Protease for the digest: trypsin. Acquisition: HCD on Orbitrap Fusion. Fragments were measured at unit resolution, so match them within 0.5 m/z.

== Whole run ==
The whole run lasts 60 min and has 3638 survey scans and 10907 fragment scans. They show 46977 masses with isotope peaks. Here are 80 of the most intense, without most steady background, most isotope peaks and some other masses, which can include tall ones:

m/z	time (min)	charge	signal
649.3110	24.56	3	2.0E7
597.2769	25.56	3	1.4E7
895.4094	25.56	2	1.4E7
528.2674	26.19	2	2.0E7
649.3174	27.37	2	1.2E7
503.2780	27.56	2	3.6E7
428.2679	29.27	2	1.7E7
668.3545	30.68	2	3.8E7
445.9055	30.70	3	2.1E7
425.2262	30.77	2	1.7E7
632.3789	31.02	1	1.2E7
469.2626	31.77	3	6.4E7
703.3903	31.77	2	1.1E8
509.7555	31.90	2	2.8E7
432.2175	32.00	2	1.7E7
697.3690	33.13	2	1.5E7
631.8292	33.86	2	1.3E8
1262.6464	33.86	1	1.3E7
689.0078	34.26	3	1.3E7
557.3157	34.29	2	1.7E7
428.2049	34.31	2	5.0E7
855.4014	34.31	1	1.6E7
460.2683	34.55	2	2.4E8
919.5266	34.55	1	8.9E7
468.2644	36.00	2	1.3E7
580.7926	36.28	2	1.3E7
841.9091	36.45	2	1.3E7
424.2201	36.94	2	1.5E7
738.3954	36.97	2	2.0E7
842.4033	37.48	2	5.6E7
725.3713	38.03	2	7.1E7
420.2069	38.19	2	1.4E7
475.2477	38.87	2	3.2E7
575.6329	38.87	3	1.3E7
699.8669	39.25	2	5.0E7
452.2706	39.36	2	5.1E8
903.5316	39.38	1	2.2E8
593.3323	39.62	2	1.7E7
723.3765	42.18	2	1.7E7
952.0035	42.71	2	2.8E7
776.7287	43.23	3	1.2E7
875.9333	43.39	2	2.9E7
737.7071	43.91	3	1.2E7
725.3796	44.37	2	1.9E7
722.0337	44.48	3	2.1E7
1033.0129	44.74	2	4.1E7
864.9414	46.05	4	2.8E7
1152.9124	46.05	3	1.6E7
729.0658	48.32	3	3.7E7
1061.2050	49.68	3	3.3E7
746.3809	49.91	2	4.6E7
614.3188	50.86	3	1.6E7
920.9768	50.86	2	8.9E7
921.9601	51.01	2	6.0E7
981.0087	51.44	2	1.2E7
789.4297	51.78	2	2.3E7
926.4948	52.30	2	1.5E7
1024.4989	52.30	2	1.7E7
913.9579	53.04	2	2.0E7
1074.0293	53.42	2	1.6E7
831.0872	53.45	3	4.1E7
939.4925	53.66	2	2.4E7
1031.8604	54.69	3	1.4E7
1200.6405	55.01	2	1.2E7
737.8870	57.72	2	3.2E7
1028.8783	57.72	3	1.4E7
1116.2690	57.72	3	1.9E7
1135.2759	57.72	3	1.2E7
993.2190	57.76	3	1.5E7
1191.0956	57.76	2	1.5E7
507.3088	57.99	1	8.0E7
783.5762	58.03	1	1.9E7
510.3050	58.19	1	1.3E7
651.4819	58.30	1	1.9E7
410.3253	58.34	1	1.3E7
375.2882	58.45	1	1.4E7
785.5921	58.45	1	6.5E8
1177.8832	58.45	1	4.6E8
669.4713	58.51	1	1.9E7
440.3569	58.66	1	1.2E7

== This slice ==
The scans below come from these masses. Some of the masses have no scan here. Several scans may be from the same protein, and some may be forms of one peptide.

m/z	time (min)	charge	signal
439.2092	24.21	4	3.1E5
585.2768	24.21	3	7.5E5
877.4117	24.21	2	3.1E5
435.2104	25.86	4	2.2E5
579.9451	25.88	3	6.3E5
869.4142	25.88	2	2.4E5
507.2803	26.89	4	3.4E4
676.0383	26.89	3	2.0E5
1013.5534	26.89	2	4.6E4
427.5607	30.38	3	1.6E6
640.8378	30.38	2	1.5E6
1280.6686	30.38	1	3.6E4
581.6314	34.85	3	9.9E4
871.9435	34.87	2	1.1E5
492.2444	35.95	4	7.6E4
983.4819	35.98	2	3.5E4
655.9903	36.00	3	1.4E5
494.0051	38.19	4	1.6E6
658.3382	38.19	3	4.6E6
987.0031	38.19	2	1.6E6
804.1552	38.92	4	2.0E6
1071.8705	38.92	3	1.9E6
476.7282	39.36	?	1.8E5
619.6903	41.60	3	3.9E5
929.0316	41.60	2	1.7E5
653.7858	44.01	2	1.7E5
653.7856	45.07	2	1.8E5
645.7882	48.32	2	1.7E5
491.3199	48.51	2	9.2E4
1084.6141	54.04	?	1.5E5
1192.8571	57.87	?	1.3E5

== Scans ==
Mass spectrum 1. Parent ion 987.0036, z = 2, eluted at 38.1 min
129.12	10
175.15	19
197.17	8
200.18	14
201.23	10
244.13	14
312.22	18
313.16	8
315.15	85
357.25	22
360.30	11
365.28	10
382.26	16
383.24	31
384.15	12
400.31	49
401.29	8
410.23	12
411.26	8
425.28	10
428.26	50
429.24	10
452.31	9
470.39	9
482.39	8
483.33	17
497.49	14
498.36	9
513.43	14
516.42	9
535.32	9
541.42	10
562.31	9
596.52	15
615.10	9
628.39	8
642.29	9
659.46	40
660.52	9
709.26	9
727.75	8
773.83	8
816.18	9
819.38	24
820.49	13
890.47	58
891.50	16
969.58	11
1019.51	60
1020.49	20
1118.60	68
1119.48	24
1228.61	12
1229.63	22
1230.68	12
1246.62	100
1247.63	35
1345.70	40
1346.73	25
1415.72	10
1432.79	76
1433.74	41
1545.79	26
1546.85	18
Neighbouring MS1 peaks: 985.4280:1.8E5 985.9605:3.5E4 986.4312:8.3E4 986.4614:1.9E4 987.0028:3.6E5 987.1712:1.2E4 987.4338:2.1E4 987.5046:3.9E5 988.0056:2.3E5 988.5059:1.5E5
Top candidate: AGADIISVQVEAC(cam)PHLHR - 0.99
Marked peaks: {"y1": 175.15, "y2": 312.22, "y3": 425.28, "y4": 562.31, "y5": 659.46, "y6": 819.38, "y7": 890.47, "y8": 1019.51, "y9": 1118.60, "y10": 1246.62, "y11": 1345.70, "y12": 1432.79, "y13": 1545.79, "y13(2+)": 773.83, "b2": 129.12, "b3": 200.18, "b4": 315.15, "b5": 428.26, "b6": 541.42, "b7": 628.39, "y5-NH3": 642.29, "y10-H2O": 1228.61, "y10-NH3": 1229.63, "y12-NH3": 1415.72, "b5-H2O": 410.23, "a5": 400.31, "b5 M+1": 429.24, "y5 M+1": 660.52, "y6 M+1": 820.49, "y7 M+1": 891.50, "y8 M+1": 1020.49, "y9 M+1": 1119.48, "y10-NH3 M+1": 1230.68, "y10 M+1": 1247.63, "y11 M+1": 1346.73, "y12 M+1": 1433.74, "y13 M+1": 1546.85}

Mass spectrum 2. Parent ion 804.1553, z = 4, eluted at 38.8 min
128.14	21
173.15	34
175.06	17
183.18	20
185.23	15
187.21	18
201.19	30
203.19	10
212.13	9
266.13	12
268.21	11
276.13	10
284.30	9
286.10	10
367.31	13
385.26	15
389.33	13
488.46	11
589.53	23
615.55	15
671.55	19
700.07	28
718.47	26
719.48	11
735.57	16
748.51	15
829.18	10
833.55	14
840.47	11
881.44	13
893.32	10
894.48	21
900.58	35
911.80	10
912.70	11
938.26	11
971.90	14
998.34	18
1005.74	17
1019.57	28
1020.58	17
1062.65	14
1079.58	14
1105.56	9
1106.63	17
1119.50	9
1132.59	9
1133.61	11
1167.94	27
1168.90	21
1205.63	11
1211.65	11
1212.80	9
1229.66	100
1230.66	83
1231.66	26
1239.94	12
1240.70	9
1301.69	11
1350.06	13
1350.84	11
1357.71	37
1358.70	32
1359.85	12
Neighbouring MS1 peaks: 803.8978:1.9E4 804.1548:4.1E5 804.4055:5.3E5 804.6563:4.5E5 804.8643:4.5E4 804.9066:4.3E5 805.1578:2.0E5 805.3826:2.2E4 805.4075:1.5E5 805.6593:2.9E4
Top candidate: VTTTIGYGSPNKGDTAGVHGAPLGEDETVLTR - 0.99
Marked peaks: {"y1": 175.06, "y2": 276.13, "y3": 389.33, "y4": 488.46, "y5": 589.53, "y6": 718.47, "y7": 833.55, "y9": 1019.57, "y10": 1132.59, "y11": 1229.66, "y11(2+)": 615.55, "y13": 1357.71, "y20(2+)": 998.34, "y23(2+)": 1167.94, "y26(3+)": 881.44, "y27(2+)": 1350.06, "y27(3+)": 900.58, "b2": 201.19, "b2-H2O": 183.18, "b3-H2O": 284.30, "b4-H2O": 385.26, "a2": 173.15, "y25(2+) or b26-H2O(2+)": 1239.94, "y6 M+1": 719.48, "y9 M+1": 1020.58, "y11 M+1": 1230.66, "y13 M+1": 1358.70}

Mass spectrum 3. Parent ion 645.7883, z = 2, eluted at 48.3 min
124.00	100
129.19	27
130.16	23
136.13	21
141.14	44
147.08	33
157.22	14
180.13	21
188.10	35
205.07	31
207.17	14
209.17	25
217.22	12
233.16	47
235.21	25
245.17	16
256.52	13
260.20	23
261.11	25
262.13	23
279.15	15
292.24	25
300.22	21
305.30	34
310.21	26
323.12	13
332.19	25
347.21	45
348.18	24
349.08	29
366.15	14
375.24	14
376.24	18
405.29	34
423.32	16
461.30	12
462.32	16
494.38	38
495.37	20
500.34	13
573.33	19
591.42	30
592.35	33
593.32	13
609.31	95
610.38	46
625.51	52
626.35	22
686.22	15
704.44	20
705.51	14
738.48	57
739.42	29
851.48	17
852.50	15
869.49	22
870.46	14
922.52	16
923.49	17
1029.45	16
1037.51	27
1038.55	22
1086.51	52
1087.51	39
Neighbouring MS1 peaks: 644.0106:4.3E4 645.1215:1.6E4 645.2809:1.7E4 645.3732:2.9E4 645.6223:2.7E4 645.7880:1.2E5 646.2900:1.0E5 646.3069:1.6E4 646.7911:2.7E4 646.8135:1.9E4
Top candidate: GM(ox)GC(cam)MLMFSLK - 0.99
Marked peaks: {"y1": 147.08, "y2": 260.20, "y3": 347.21, "y4": 494.38, "y5": 625.51, "y6": 738.48, "y7": 869.49, "y8": 1029.45, "y9": 1086.51, "b2": 205.07, "b3": 262.13, "y1-H2O": 129.19, "y7-H2O": 851.48, "y5 M+1": 626.35, "y6 M+1": 739.42, "y7 M+1": 870.46, "y9 M+1": 1087.51}

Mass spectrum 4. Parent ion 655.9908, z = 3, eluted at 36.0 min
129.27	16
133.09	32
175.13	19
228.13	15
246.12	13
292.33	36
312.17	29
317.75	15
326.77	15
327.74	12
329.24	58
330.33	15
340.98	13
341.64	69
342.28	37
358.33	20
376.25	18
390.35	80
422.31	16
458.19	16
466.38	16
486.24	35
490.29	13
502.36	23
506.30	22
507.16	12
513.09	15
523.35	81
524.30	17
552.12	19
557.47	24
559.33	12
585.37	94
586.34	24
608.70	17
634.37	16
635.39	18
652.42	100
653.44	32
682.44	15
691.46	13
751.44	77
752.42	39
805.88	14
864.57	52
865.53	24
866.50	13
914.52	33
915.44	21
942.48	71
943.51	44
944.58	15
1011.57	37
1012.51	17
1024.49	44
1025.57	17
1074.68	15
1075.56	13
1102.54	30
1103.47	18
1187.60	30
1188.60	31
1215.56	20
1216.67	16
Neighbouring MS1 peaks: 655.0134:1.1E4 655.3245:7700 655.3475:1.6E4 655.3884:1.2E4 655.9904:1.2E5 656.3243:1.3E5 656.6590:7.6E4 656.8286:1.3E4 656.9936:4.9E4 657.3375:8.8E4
Top candidate: VDRDVPPYC(cam)LVEGHPGR - 0.99
Marked peaks: {"y1": 175.13, "y3": 329.24, "y4": 466.38, "y5": 523.35, "y6": 652.42, "y6(2+)": 326.77, "y7": 751.44, "y7(2+)": 376.25, "y8": 864.57, "y9": 1024.49, "y9(2+)": 513.09, "y10": 1187.60, "y12(2+)": 691.46, "b4": 486.24, "b5": 585.37, "b6": 682.44, "b6(2+)": 341.64, "b7(2+)": 390.35, "b8": 942.48, "b9": 1102.54, "b9(2+)": 552.12, "b10": 1215.56, "b10(2+)": 608.70, "y3-NH3": 312.17, "y5-NH3": 506.30, "y6-NH3": 635.39, "y5 M+1": 524.30, "b5 M+1": 586.34, "y6 M+1": 653.44, "y7 M+1": 752.42, "y8 M+1": 865.53, "b8 M+1": 943.51, "y9 M+1": 1025.57, "b9 M+1": 1103.47, "b10 M+1": 1216.67}

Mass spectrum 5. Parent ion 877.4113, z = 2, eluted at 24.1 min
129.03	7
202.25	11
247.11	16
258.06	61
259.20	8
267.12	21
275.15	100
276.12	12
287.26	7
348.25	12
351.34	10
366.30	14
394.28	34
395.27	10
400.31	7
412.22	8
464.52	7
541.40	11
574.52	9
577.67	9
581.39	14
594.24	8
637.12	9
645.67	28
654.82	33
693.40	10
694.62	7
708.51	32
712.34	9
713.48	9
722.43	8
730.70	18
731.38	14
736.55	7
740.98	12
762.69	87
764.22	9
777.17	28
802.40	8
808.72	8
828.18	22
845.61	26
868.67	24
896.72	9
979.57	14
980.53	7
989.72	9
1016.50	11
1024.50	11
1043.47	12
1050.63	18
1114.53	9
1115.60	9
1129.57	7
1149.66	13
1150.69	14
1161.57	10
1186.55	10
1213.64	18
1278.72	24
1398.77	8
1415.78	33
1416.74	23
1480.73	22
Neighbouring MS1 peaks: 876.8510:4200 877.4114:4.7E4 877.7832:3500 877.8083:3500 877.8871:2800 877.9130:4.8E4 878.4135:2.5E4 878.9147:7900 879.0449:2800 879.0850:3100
Top candidate: HHHEVAGAGQHELGM(ox)K - 0.99
Marked peaks: {"y3": 351.34, "y4": 464.52, "y10": 1043.47, "y11": 1114.53, "y12": 1213.64, "y15(2+)": 808.72, "b2": 275.15, "b3": 412.22, "b4": 541.40, "b10": 1024.50, "b11": 1161.57, "b11(2+)": 581.39, "y1-H2O": 129.03, "y6-H2O": 712.34, "b3-H2O": 394.28, "b6-H2O": 693.40, "a2": 247.11, "prec-H2O(2+)": 868.67, "b3-H2O M+1": 395.27}

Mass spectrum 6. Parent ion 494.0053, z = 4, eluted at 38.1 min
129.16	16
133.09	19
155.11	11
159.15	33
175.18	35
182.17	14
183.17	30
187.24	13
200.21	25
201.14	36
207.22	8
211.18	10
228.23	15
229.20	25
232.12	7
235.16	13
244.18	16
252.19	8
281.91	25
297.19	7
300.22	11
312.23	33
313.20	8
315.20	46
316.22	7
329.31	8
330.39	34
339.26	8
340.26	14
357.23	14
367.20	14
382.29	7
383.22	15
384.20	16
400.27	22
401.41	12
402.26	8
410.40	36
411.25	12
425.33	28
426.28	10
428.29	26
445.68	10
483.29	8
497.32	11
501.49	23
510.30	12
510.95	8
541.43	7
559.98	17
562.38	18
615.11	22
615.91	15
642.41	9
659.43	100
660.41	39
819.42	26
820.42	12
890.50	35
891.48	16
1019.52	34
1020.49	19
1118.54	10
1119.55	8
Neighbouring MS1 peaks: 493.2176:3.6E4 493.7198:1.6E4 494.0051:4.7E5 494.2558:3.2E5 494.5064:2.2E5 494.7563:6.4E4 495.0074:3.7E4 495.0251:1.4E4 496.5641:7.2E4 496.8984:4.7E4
Same neutral mass as scan 1, at another charge and at about the same time. Recurring here: that scan's y2, y3, y4, y5, y6, y7, y8 and y9.
Top candidate: AGADIISVQVEAC(cam)PHLHR - 0.99
Marked peaks: {"y1": 175.18, "y2": 312.23, "y3": 425.33, "y4": 562.38, "y4(2+)": 281.91, "y5": 659.43, "y5(2+)": 330.39, "y6": 819.42, "y7": 890.50, "y8": 1019.52, "y9": 1118.54, "y9(2+)": 559.98, "b2": 129.16, "b3": 200.21, "b4": 315.20, "b5": 428.29, "b6": 541.43, "y5-NH3": 642.41, "b3-H2O": 182.17, "b4-H2O": 297.19, "a5": 400.27, "y3 M+1": 426.28, "y5 M+1": 660.41, "y6 M+1": 820.42, "y7 M+1": 891.48, "y8 M+1": 1020.49, "y9 M+1": 1119.55}

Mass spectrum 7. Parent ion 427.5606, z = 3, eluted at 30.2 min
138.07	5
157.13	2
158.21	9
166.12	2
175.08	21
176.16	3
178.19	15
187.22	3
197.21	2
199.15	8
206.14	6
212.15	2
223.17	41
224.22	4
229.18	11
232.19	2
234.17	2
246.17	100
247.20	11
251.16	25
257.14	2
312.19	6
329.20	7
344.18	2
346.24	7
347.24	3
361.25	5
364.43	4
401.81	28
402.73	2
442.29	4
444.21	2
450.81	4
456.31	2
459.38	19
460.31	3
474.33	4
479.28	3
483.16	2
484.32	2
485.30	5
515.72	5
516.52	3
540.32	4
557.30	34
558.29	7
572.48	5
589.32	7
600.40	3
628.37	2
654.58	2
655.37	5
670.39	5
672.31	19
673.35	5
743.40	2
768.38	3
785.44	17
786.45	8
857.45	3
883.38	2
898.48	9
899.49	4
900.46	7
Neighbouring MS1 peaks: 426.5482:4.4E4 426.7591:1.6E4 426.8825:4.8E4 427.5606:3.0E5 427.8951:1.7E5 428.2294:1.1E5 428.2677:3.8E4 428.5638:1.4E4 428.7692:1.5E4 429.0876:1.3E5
Top candidate: HLIDGRDIDAR - 0.99
Marked peaks: {"y1": 175.08, "y2": 246.17, "y3": 361.25, "y4": 474.33, "y5": 589.32, "y7(2+)": 401.81, "y8(2+)": 459.38, "b2": 251.16, "b4": 479.28, "y1-H2O": 157.13, "y2-NH3": 229.18, "y4-H2O": 456.31, "y7-NH3": 785.44, "a2": 223.17, "y7-NH3 M+1": 786.45}

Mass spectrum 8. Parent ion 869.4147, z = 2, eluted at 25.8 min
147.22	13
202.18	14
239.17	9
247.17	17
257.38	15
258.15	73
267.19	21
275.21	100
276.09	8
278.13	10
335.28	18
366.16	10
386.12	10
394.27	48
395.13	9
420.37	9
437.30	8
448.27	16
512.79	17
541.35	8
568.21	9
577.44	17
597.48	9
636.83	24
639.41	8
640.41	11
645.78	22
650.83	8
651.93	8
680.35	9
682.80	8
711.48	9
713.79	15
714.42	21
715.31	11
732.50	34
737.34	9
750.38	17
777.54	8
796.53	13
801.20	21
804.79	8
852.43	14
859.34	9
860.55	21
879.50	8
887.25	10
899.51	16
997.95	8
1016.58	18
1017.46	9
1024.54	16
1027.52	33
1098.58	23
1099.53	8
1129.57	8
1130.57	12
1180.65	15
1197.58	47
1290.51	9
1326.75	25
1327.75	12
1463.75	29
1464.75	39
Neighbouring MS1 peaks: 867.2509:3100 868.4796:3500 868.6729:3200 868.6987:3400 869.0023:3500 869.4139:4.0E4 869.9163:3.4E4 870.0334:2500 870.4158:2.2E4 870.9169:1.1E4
Compared with scan 5, the neutral mass is about 15.99 Da lighter. The peaks in common include that scan's b2, b4 and b10. Shifted by that mass: scan 5's y3 to 335.28, y4 to 448.27, y10 to 1027.52, y11 to 1098.58, y12 to 1197.58.
Top candidate: HHHEVAGAGQHELGMK - 0.99
Marked peaks: {"y1": 147.22, "y2": 278.13, "y3": 335.28, "y4": 448.27, "y5": 577.44, "y6": 714.42, "y8": 899.51, "y10": 1027.52, "y11": 1098.58, "y12": 1197.58, "y13": 1326.75, "y14": 1463.75, "y14(2+)": 732.50, "y15(2+)": 801.20, "b2": 275.21, "b4": 541.35, "b5": 640.41, "b6": 711.48, "b8(2+)": 420.37, "b10": 1024.54, "b10(2+)": 512.79, "b12": 1290.51, "b15(2+)": 796.53, "y12-NH3": 1180.65, "b3-H2O": 394.27, "b7-H2O": 750.38, "b9-NH3": 879.50, "a2": 247.17, "prec-H2O(2+)": 860.55, "b3-H2O M+1": 395.13, "y6 M+1": 715.31, "y11 M+1": 1099.53, "y13 M+1": 1327.75}

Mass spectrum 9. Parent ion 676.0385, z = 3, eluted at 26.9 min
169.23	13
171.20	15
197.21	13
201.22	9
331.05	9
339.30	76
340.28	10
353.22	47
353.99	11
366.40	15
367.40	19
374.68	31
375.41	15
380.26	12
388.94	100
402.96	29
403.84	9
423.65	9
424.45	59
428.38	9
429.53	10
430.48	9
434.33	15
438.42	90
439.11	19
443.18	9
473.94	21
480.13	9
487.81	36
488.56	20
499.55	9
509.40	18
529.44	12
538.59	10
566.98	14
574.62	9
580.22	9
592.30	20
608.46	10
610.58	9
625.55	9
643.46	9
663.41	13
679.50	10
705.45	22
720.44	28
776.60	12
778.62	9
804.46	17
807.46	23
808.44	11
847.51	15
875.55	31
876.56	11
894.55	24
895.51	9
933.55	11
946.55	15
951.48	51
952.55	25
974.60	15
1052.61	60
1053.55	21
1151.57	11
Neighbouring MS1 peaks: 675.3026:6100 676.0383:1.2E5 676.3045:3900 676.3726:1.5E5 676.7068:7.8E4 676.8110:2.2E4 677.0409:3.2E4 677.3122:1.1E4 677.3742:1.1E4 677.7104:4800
Top candidate: SKRHPVVAVTGSSGAGTSTVK - 0.99
Marked peaks: {"y4": 434.33, "y6": 592.30, "y7": 663.41, "y8": 720.44, "y9": 807.46, "y10": 894.55, "y11": 951.48, "y12": 1052.61, "y13": 1151.57, "b4": 509.40, "b6": 705.45, "b6(2+)": 353.22, "b7": 804.46, "b7(2+)": 402.96, "b8": 875.55, "b8(2+)": 438.42, "b9": 974.60, "b9(2+)": 487.81, "b10(2+)": 538.59, "b11(2+)": 566.98, "b12(2+)": 610.58, "b10-H2O(2+)": 529.44, "a8": 847.51, "y9 M+1": 808.44, "b8 M+1": 876.56, "y10 M+1": 895.51, "y11 M+1": 952.55, "y12 M+1": 1053.55}

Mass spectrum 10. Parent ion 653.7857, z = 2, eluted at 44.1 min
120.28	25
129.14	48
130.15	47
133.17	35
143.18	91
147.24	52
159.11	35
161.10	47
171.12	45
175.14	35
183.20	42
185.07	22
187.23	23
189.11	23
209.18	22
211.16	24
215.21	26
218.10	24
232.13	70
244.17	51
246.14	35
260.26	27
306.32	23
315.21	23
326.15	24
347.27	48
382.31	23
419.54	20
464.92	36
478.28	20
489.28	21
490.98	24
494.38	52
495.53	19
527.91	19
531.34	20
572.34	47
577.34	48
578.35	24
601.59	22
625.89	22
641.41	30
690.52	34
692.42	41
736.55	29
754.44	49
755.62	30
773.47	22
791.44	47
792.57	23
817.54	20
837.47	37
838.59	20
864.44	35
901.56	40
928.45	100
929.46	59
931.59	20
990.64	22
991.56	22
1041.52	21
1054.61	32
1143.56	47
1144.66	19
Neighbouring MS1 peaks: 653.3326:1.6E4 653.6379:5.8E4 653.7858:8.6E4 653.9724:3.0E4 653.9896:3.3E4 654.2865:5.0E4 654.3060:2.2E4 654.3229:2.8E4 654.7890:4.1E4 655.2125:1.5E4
Against scan 3, this peptide measures about 15.99 Da heavier. The peaks in common include scan 3's y1, y2, y3 and y4. Shifted by that mass: scan 3's y5 to 641.41, y6 to 754.44.
Top candidate: GMGC(cam)M(ox)LM(ox)FSLK - 0.99
Marked peaks: {"y1": 147.24, "y2": 260.26, "y3": 347.27, "y4": 494.38, "y5": 641.41, "y6": 754.44, "y7": 901.56, "y8(2+)": 531.34, "b2": 189.11, "b3": 246.14, "y1-H2O": 129.14, "y6-H2O": 736.55, "b2-H2O": 171.12, "a2": 161.10, "a3": 218.10, "immonium F": 120.28, "y4 M+1": 495.53, "y6 M+1": 755.62}

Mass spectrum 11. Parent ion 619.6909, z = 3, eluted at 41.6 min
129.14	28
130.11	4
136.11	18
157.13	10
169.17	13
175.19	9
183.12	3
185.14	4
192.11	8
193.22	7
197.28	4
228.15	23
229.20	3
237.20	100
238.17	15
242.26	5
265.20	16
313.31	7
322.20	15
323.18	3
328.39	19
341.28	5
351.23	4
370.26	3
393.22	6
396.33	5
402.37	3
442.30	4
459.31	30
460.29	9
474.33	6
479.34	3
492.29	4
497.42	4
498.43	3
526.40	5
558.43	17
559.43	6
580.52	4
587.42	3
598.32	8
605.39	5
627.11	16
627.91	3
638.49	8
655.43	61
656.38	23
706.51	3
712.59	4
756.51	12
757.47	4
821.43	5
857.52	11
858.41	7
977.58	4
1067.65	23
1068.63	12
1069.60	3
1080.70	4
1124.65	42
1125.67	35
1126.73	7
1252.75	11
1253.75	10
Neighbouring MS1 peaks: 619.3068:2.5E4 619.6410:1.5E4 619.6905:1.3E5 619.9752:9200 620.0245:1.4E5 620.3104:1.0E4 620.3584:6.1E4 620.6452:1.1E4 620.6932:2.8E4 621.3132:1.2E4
Top candidate: TYGVAIKGPLTTPVGGGIR - 0.98
Marked peaks: {"y1": 175.19, "y4": 402.37, "y5": 459.31, "y6": 558.43, "y7": 655.43, "y7(2+)": 328.39, "y8": 756.51, "y9": 857.52, "y11": 1067.65, "y12": 1124.65, "y13": 1252.75, "y13(2+)": 627.11, "b2": 265.20, "b3": 322.20, "b5": 492.29, "b6": 605.39, "y1-H2O": 157.13, "y5-NH3": 442.30, "y7-NH3": 638.49, "b6-H2O": 587.42, "a2": 237.20, "a4": 393.22, "immonium Y": 136.11, "y5 M+1": 460.29, "y6 M+1": 559.43, "y7 M+1": 656.38, "y8 M+1": 757.47, "y9 M+1": 858.41, "y11 M+1": 1068.63, "y12 M+1": 1125.67, "y13 M+1": 1253.75}

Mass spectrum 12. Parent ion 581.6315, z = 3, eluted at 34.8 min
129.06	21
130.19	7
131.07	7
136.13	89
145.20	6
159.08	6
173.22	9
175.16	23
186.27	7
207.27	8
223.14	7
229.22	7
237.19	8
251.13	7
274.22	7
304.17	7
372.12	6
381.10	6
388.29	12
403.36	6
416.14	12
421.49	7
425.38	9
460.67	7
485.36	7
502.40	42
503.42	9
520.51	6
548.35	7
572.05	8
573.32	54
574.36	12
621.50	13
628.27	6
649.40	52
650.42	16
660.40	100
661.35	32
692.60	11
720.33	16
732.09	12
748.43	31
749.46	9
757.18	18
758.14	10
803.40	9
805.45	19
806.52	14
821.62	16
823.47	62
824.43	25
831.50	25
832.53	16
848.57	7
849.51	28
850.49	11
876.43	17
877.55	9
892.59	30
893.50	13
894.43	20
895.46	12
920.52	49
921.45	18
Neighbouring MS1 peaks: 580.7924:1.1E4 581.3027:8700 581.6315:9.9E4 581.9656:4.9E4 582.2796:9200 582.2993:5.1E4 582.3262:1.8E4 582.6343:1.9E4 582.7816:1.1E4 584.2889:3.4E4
Top candidate: TYRVEVTAYSANNVR - 0.99
Marked peaks: {"y1": 175.16, "y2": 274.22, "y3": 388.29, "y4": 502.40, "y5": 573.32, "y6": 660.40, "y7": 823.47, "y8": 894.43, "y14(2+)": 821.62, "b5": 649.40, "b6": 748.43, "b7": 849.51, "b7(2+)": 425.38, "b8": 920.52, "b11(2+)": 621.50, "y4-NH3": 485.36, "y7-H2O": 805.45, "y8-H2O": 876.43, "b7-H2O": 831.50, "a2": 237.19, "immonium Y": 136.13, "y4 M+1": 503.42, "y5 M+1": 574.36, "b5 M+1": 650.42, "y6 M+1": 661.35, "b6 M+1": 749.46, "y7 M+1": 824.43, "b7-H2O M+1": 832.53, "b7 M+1": 850.49, "y8-H2O M+1": 877.55, "y8 M+1": 895.46, "b8 M+1": 921.45}

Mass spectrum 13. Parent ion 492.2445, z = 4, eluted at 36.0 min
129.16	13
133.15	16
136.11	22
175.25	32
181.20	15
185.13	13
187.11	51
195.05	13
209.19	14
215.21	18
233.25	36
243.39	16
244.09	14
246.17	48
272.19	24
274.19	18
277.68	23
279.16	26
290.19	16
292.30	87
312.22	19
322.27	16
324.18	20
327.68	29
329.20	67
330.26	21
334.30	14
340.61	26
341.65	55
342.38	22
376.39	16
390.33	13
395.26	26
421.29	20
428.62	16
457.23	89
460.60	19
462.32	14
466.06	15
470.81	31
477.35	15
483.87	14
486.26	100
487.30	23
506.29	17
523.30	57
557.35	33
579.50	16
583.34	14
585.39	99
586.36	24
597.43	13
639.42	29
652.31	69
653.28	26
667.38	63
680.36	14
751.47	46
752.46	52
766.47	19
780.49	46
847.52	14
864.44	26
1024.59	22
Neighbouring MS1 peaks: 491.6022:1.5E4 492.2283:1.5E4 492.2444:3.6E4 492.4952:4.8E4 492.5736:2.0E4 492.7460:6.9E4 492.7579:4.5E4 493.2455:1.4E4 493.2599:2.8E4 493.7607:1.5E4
The same neutral mass as scan 4, in a different charge state and at about the same time. Recurring here: scan 4's y1, y3, y5, y6, y7, y7(2+), y8 and y9.
Top candidate: VDRDVPPYC(cam)LVEGHPGR - 0.99
Marked peaks: {"y1": 175.25, "y3": 329.20, "y5": 523.30, "y6": 652.31, "y7": 751.47, "y7(2+)": 376.39, "y8": 864.44, "y9": 1024.59, "b2": 215.21, "b4": 486.26, "b5": 585.39, "b6(2+)": 341.65, "b7(2+)": 390.33, "y3-NH3": 312.22, "y5-NH3": 506.29, "y8-NH3": 847.52, "a2": 187.11, "immonium Y": 136.11, "b4 M+1": 487.30, "b5 M+1": 586.36, "y6 M+1": 653.28}

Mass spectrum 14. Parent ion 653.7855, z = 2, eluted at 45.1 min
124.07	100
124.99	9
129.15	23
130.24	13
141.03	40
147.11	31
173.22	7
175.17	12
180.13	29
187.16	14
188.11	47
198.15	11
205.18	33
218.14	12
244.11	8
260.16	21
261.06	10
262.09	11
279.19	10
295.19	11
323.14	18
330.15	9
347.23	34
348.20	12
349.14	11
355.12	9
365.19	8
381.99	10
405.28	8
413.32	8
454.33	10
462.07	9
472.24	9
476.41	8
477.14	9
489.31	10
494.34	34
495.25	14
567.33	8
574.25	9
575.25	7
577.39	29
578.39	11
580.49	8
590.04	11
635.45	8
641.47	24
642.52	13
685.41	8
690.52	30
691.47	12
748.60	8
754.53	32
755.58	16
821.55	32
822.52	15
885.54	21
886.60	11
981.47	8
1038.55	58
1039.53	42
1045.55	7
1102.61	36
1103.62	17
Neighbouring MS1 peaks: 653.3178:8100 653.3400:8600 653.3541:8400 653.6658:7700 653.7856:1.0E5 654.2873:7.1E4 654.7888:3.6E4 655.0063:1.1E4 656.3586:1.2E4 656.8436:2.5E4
Same precursor as scan 10. A modification may sit on another residue here, which would move the fragments between the two sites. Shared peaks include scan 10's y1, y2, y3, y4, y5 and y6.
Top candidate: GM(ox)GC(cam)MLM(ox)FSLK - 0.99
Marked peaks: {"y1": 147.11, "y2": 260.16, "y3": 347.23, "y4": 494.34, "y5": 641.47, "y6": 754.53, "y7": 885.54, "y8": 1045.55, "y9": 1102.61, "b2": 205.18, "b3": 262.09, "y1-H2O": 129.15, "y4-H2O": 476.41, "b2-H2O": 187.16, "b3-H2O": 244.11, "y4 M+1": 495.25, "y5 M+1": 642.52, "y6 M+1": 755.58, "y7 M+1": 886.60, "y9 M+1": 1103.62}

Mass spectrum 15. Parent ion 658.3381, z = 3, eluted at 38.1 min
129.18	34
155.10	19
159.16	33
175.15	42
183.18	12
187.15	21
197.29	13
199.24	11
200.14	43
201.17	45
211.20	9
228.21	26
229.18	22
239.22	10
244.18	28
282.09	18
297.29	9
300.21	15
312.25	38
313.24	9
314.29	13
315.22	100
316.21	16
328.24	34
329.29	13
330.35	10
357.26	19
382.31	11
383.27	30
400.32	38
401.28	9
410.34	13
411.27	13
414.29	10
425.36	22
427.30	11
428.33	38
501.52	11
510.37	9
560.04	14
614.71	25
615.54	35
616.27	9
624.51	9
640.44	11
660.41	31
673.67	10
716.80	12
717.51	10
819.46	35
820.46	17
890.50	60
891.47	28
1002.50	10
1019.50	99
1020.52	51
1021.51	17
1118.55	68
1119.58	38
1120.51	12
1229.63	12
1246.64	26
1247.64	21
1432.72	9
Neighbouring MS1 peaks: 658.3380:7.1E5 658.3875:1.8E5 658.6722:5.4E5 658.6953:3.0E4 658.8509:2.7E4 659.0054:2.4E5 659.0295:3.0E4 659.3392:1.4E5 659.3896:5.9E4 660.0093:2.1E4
The same neutral mass as scan 1, in a different charge state and at about the same time. Recurring here: that scan's y2, y3, y6, y7, y8, y9, y10 and y12.
Top candidate: AGADIISVQVEAC(cam)PHLHR - 0.99
Marked peaks: {"y1": 175.15, "y2": 312.25, "y3": 425.36, "y6": 819.46, "y7": 890.50, "y8": 1019.50, "y9": 1118.55, "y9(2+)": 560.04, "y10": 1246.64, "y11(2+)": 673.67, "y12": 1432.72, "y12(2+)": 716.80, "b2": 129.18, "b3": 200.14, "b4": 315.22, "y8-NH3": 1002.50, "y10-NH3": 1229.63, "a5": 400.32, "b9(2+) or b5": 428.33, "y6 M+1": 820.46, "y7 M+1": 891.47, "y8 M+1": 1020.52, "y9 M+1": 1119.58, "y10 M+1": 1247.64}

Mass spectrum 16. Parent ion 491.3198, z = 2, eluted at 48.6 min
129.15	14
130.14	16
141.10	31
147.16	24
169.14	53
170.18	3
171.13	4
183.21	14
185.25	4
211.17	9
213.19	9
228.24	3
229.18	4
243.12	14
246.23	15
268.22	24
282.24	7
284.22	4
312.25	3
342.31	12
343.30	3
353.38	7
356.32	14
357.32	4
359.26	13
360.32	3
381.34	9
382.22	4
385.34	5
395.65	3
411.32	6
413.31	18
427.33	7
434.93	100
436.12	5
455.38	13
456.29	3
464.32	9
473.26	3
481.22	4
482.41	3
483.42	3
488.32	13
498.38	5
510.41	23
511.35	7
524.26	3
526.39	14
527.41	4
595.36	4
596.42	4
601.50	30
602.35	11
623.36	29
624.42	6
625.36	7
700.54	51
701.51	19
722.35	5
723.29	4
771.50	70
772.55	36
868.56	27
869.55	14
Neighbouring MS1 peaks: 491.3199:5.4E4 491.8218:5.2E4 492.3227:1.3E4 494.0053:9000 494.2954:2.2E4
Top candidate: IPAVLELVK - 0.99
Marked peaks: {"y1": 147.16, "y2": 246.23, "y3": 359.26, "y4": 488.32, "y5": 601.50, "y6": 700.54, "y7": 771.50, "y8": 868.56, "y8(2+)": 434.93, "b2": 211.17, "b3": 282.24, "b4": 381.34, "b6": 623.36, "y1-H2O": 129.15, "y1-NH3": 130.14, "y2-H2O": 228.24, "y2-NH3": 229.18, "a2": 183.21, "a6": 595.36, "y3 M+1": 360.32, "y5 M+1": 602.35, "b6 M+1": 624.42, "y6 M+1": 701.51, "y7 M+1": 772.55, "y8 M+1": 869.55}

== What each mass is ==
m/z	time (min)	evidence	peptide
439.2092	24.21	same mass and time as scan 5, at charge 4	HHHEVAGAGQHELGM(ox)K
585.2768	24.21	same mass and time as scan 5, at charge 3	HHHEVAGAGQHELGM(ox)K
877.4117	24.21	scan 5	HHHEVAGAGQHELGM(ox)K
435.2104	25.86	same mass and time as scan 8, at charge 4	HHHEVAGAGQHELGMK
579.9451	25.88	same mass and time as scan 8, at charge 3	HHHEVAGAGQHELGMK
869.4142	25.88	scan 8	HHHEVAGAGQHELGMK
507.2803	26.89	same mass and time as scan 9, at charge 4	SKRHPVVAVTGSSGAGTSTVK
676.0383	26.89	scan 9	SKRHPVVAVTGSSGAGTSTVK
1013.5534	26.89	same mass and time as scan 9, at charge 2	SKRHPVVAVTGSSGAGTSTVK
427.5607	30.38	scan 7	HLIDGRDIDAR
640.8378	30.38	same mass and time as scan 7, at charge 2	HLIDGRDIDAR
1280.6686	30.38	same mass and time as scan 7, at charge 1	HLIDGRDIDAR
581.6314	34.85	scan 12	TYRVEVTAYSANNVR
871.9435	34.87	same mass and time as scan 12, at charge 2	TYRVEVTAYSANNVR
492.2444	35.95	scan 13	VDRDVPPYC(cam)LVEGHPGR
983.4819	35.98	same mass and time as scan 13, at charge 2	VDRDVPPYC(cam)LVEGHPGR
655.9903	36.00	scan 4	VDRDVPPYC(cam)LVEGHPGR
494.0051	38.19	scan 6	AGADIISVQVEAC(cam)PHLHR
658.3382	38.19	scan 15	AGADIISVQVEAC(cam)PHLHR
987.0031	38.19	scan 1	AGADIISVQVEAC(cam)PHLHR
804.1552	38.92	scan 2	VTTTIGYGSPNKGDTAGVHGAPLGEDETVLTR
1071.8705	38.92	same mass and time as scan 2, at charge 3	VTTTIGYGSPNKGDTAGVHGAPLGEDETVLTR
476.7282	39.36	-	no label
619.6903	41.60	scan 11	TYGVAIKGPLTTPVGGGIR
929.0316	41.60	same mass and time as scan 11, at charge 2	TYGVAIKGPLTTPVGGGIR
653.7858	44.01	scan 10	GMGC(cam)M(ox)LM(ox)FSLK
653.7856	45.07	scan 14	GM(ox)GC(cam)MLM(ox)FSLK
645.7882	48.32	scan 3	GM(ox)GC(cam)MLMFSLK
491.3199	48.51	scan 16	IPAVLELVK
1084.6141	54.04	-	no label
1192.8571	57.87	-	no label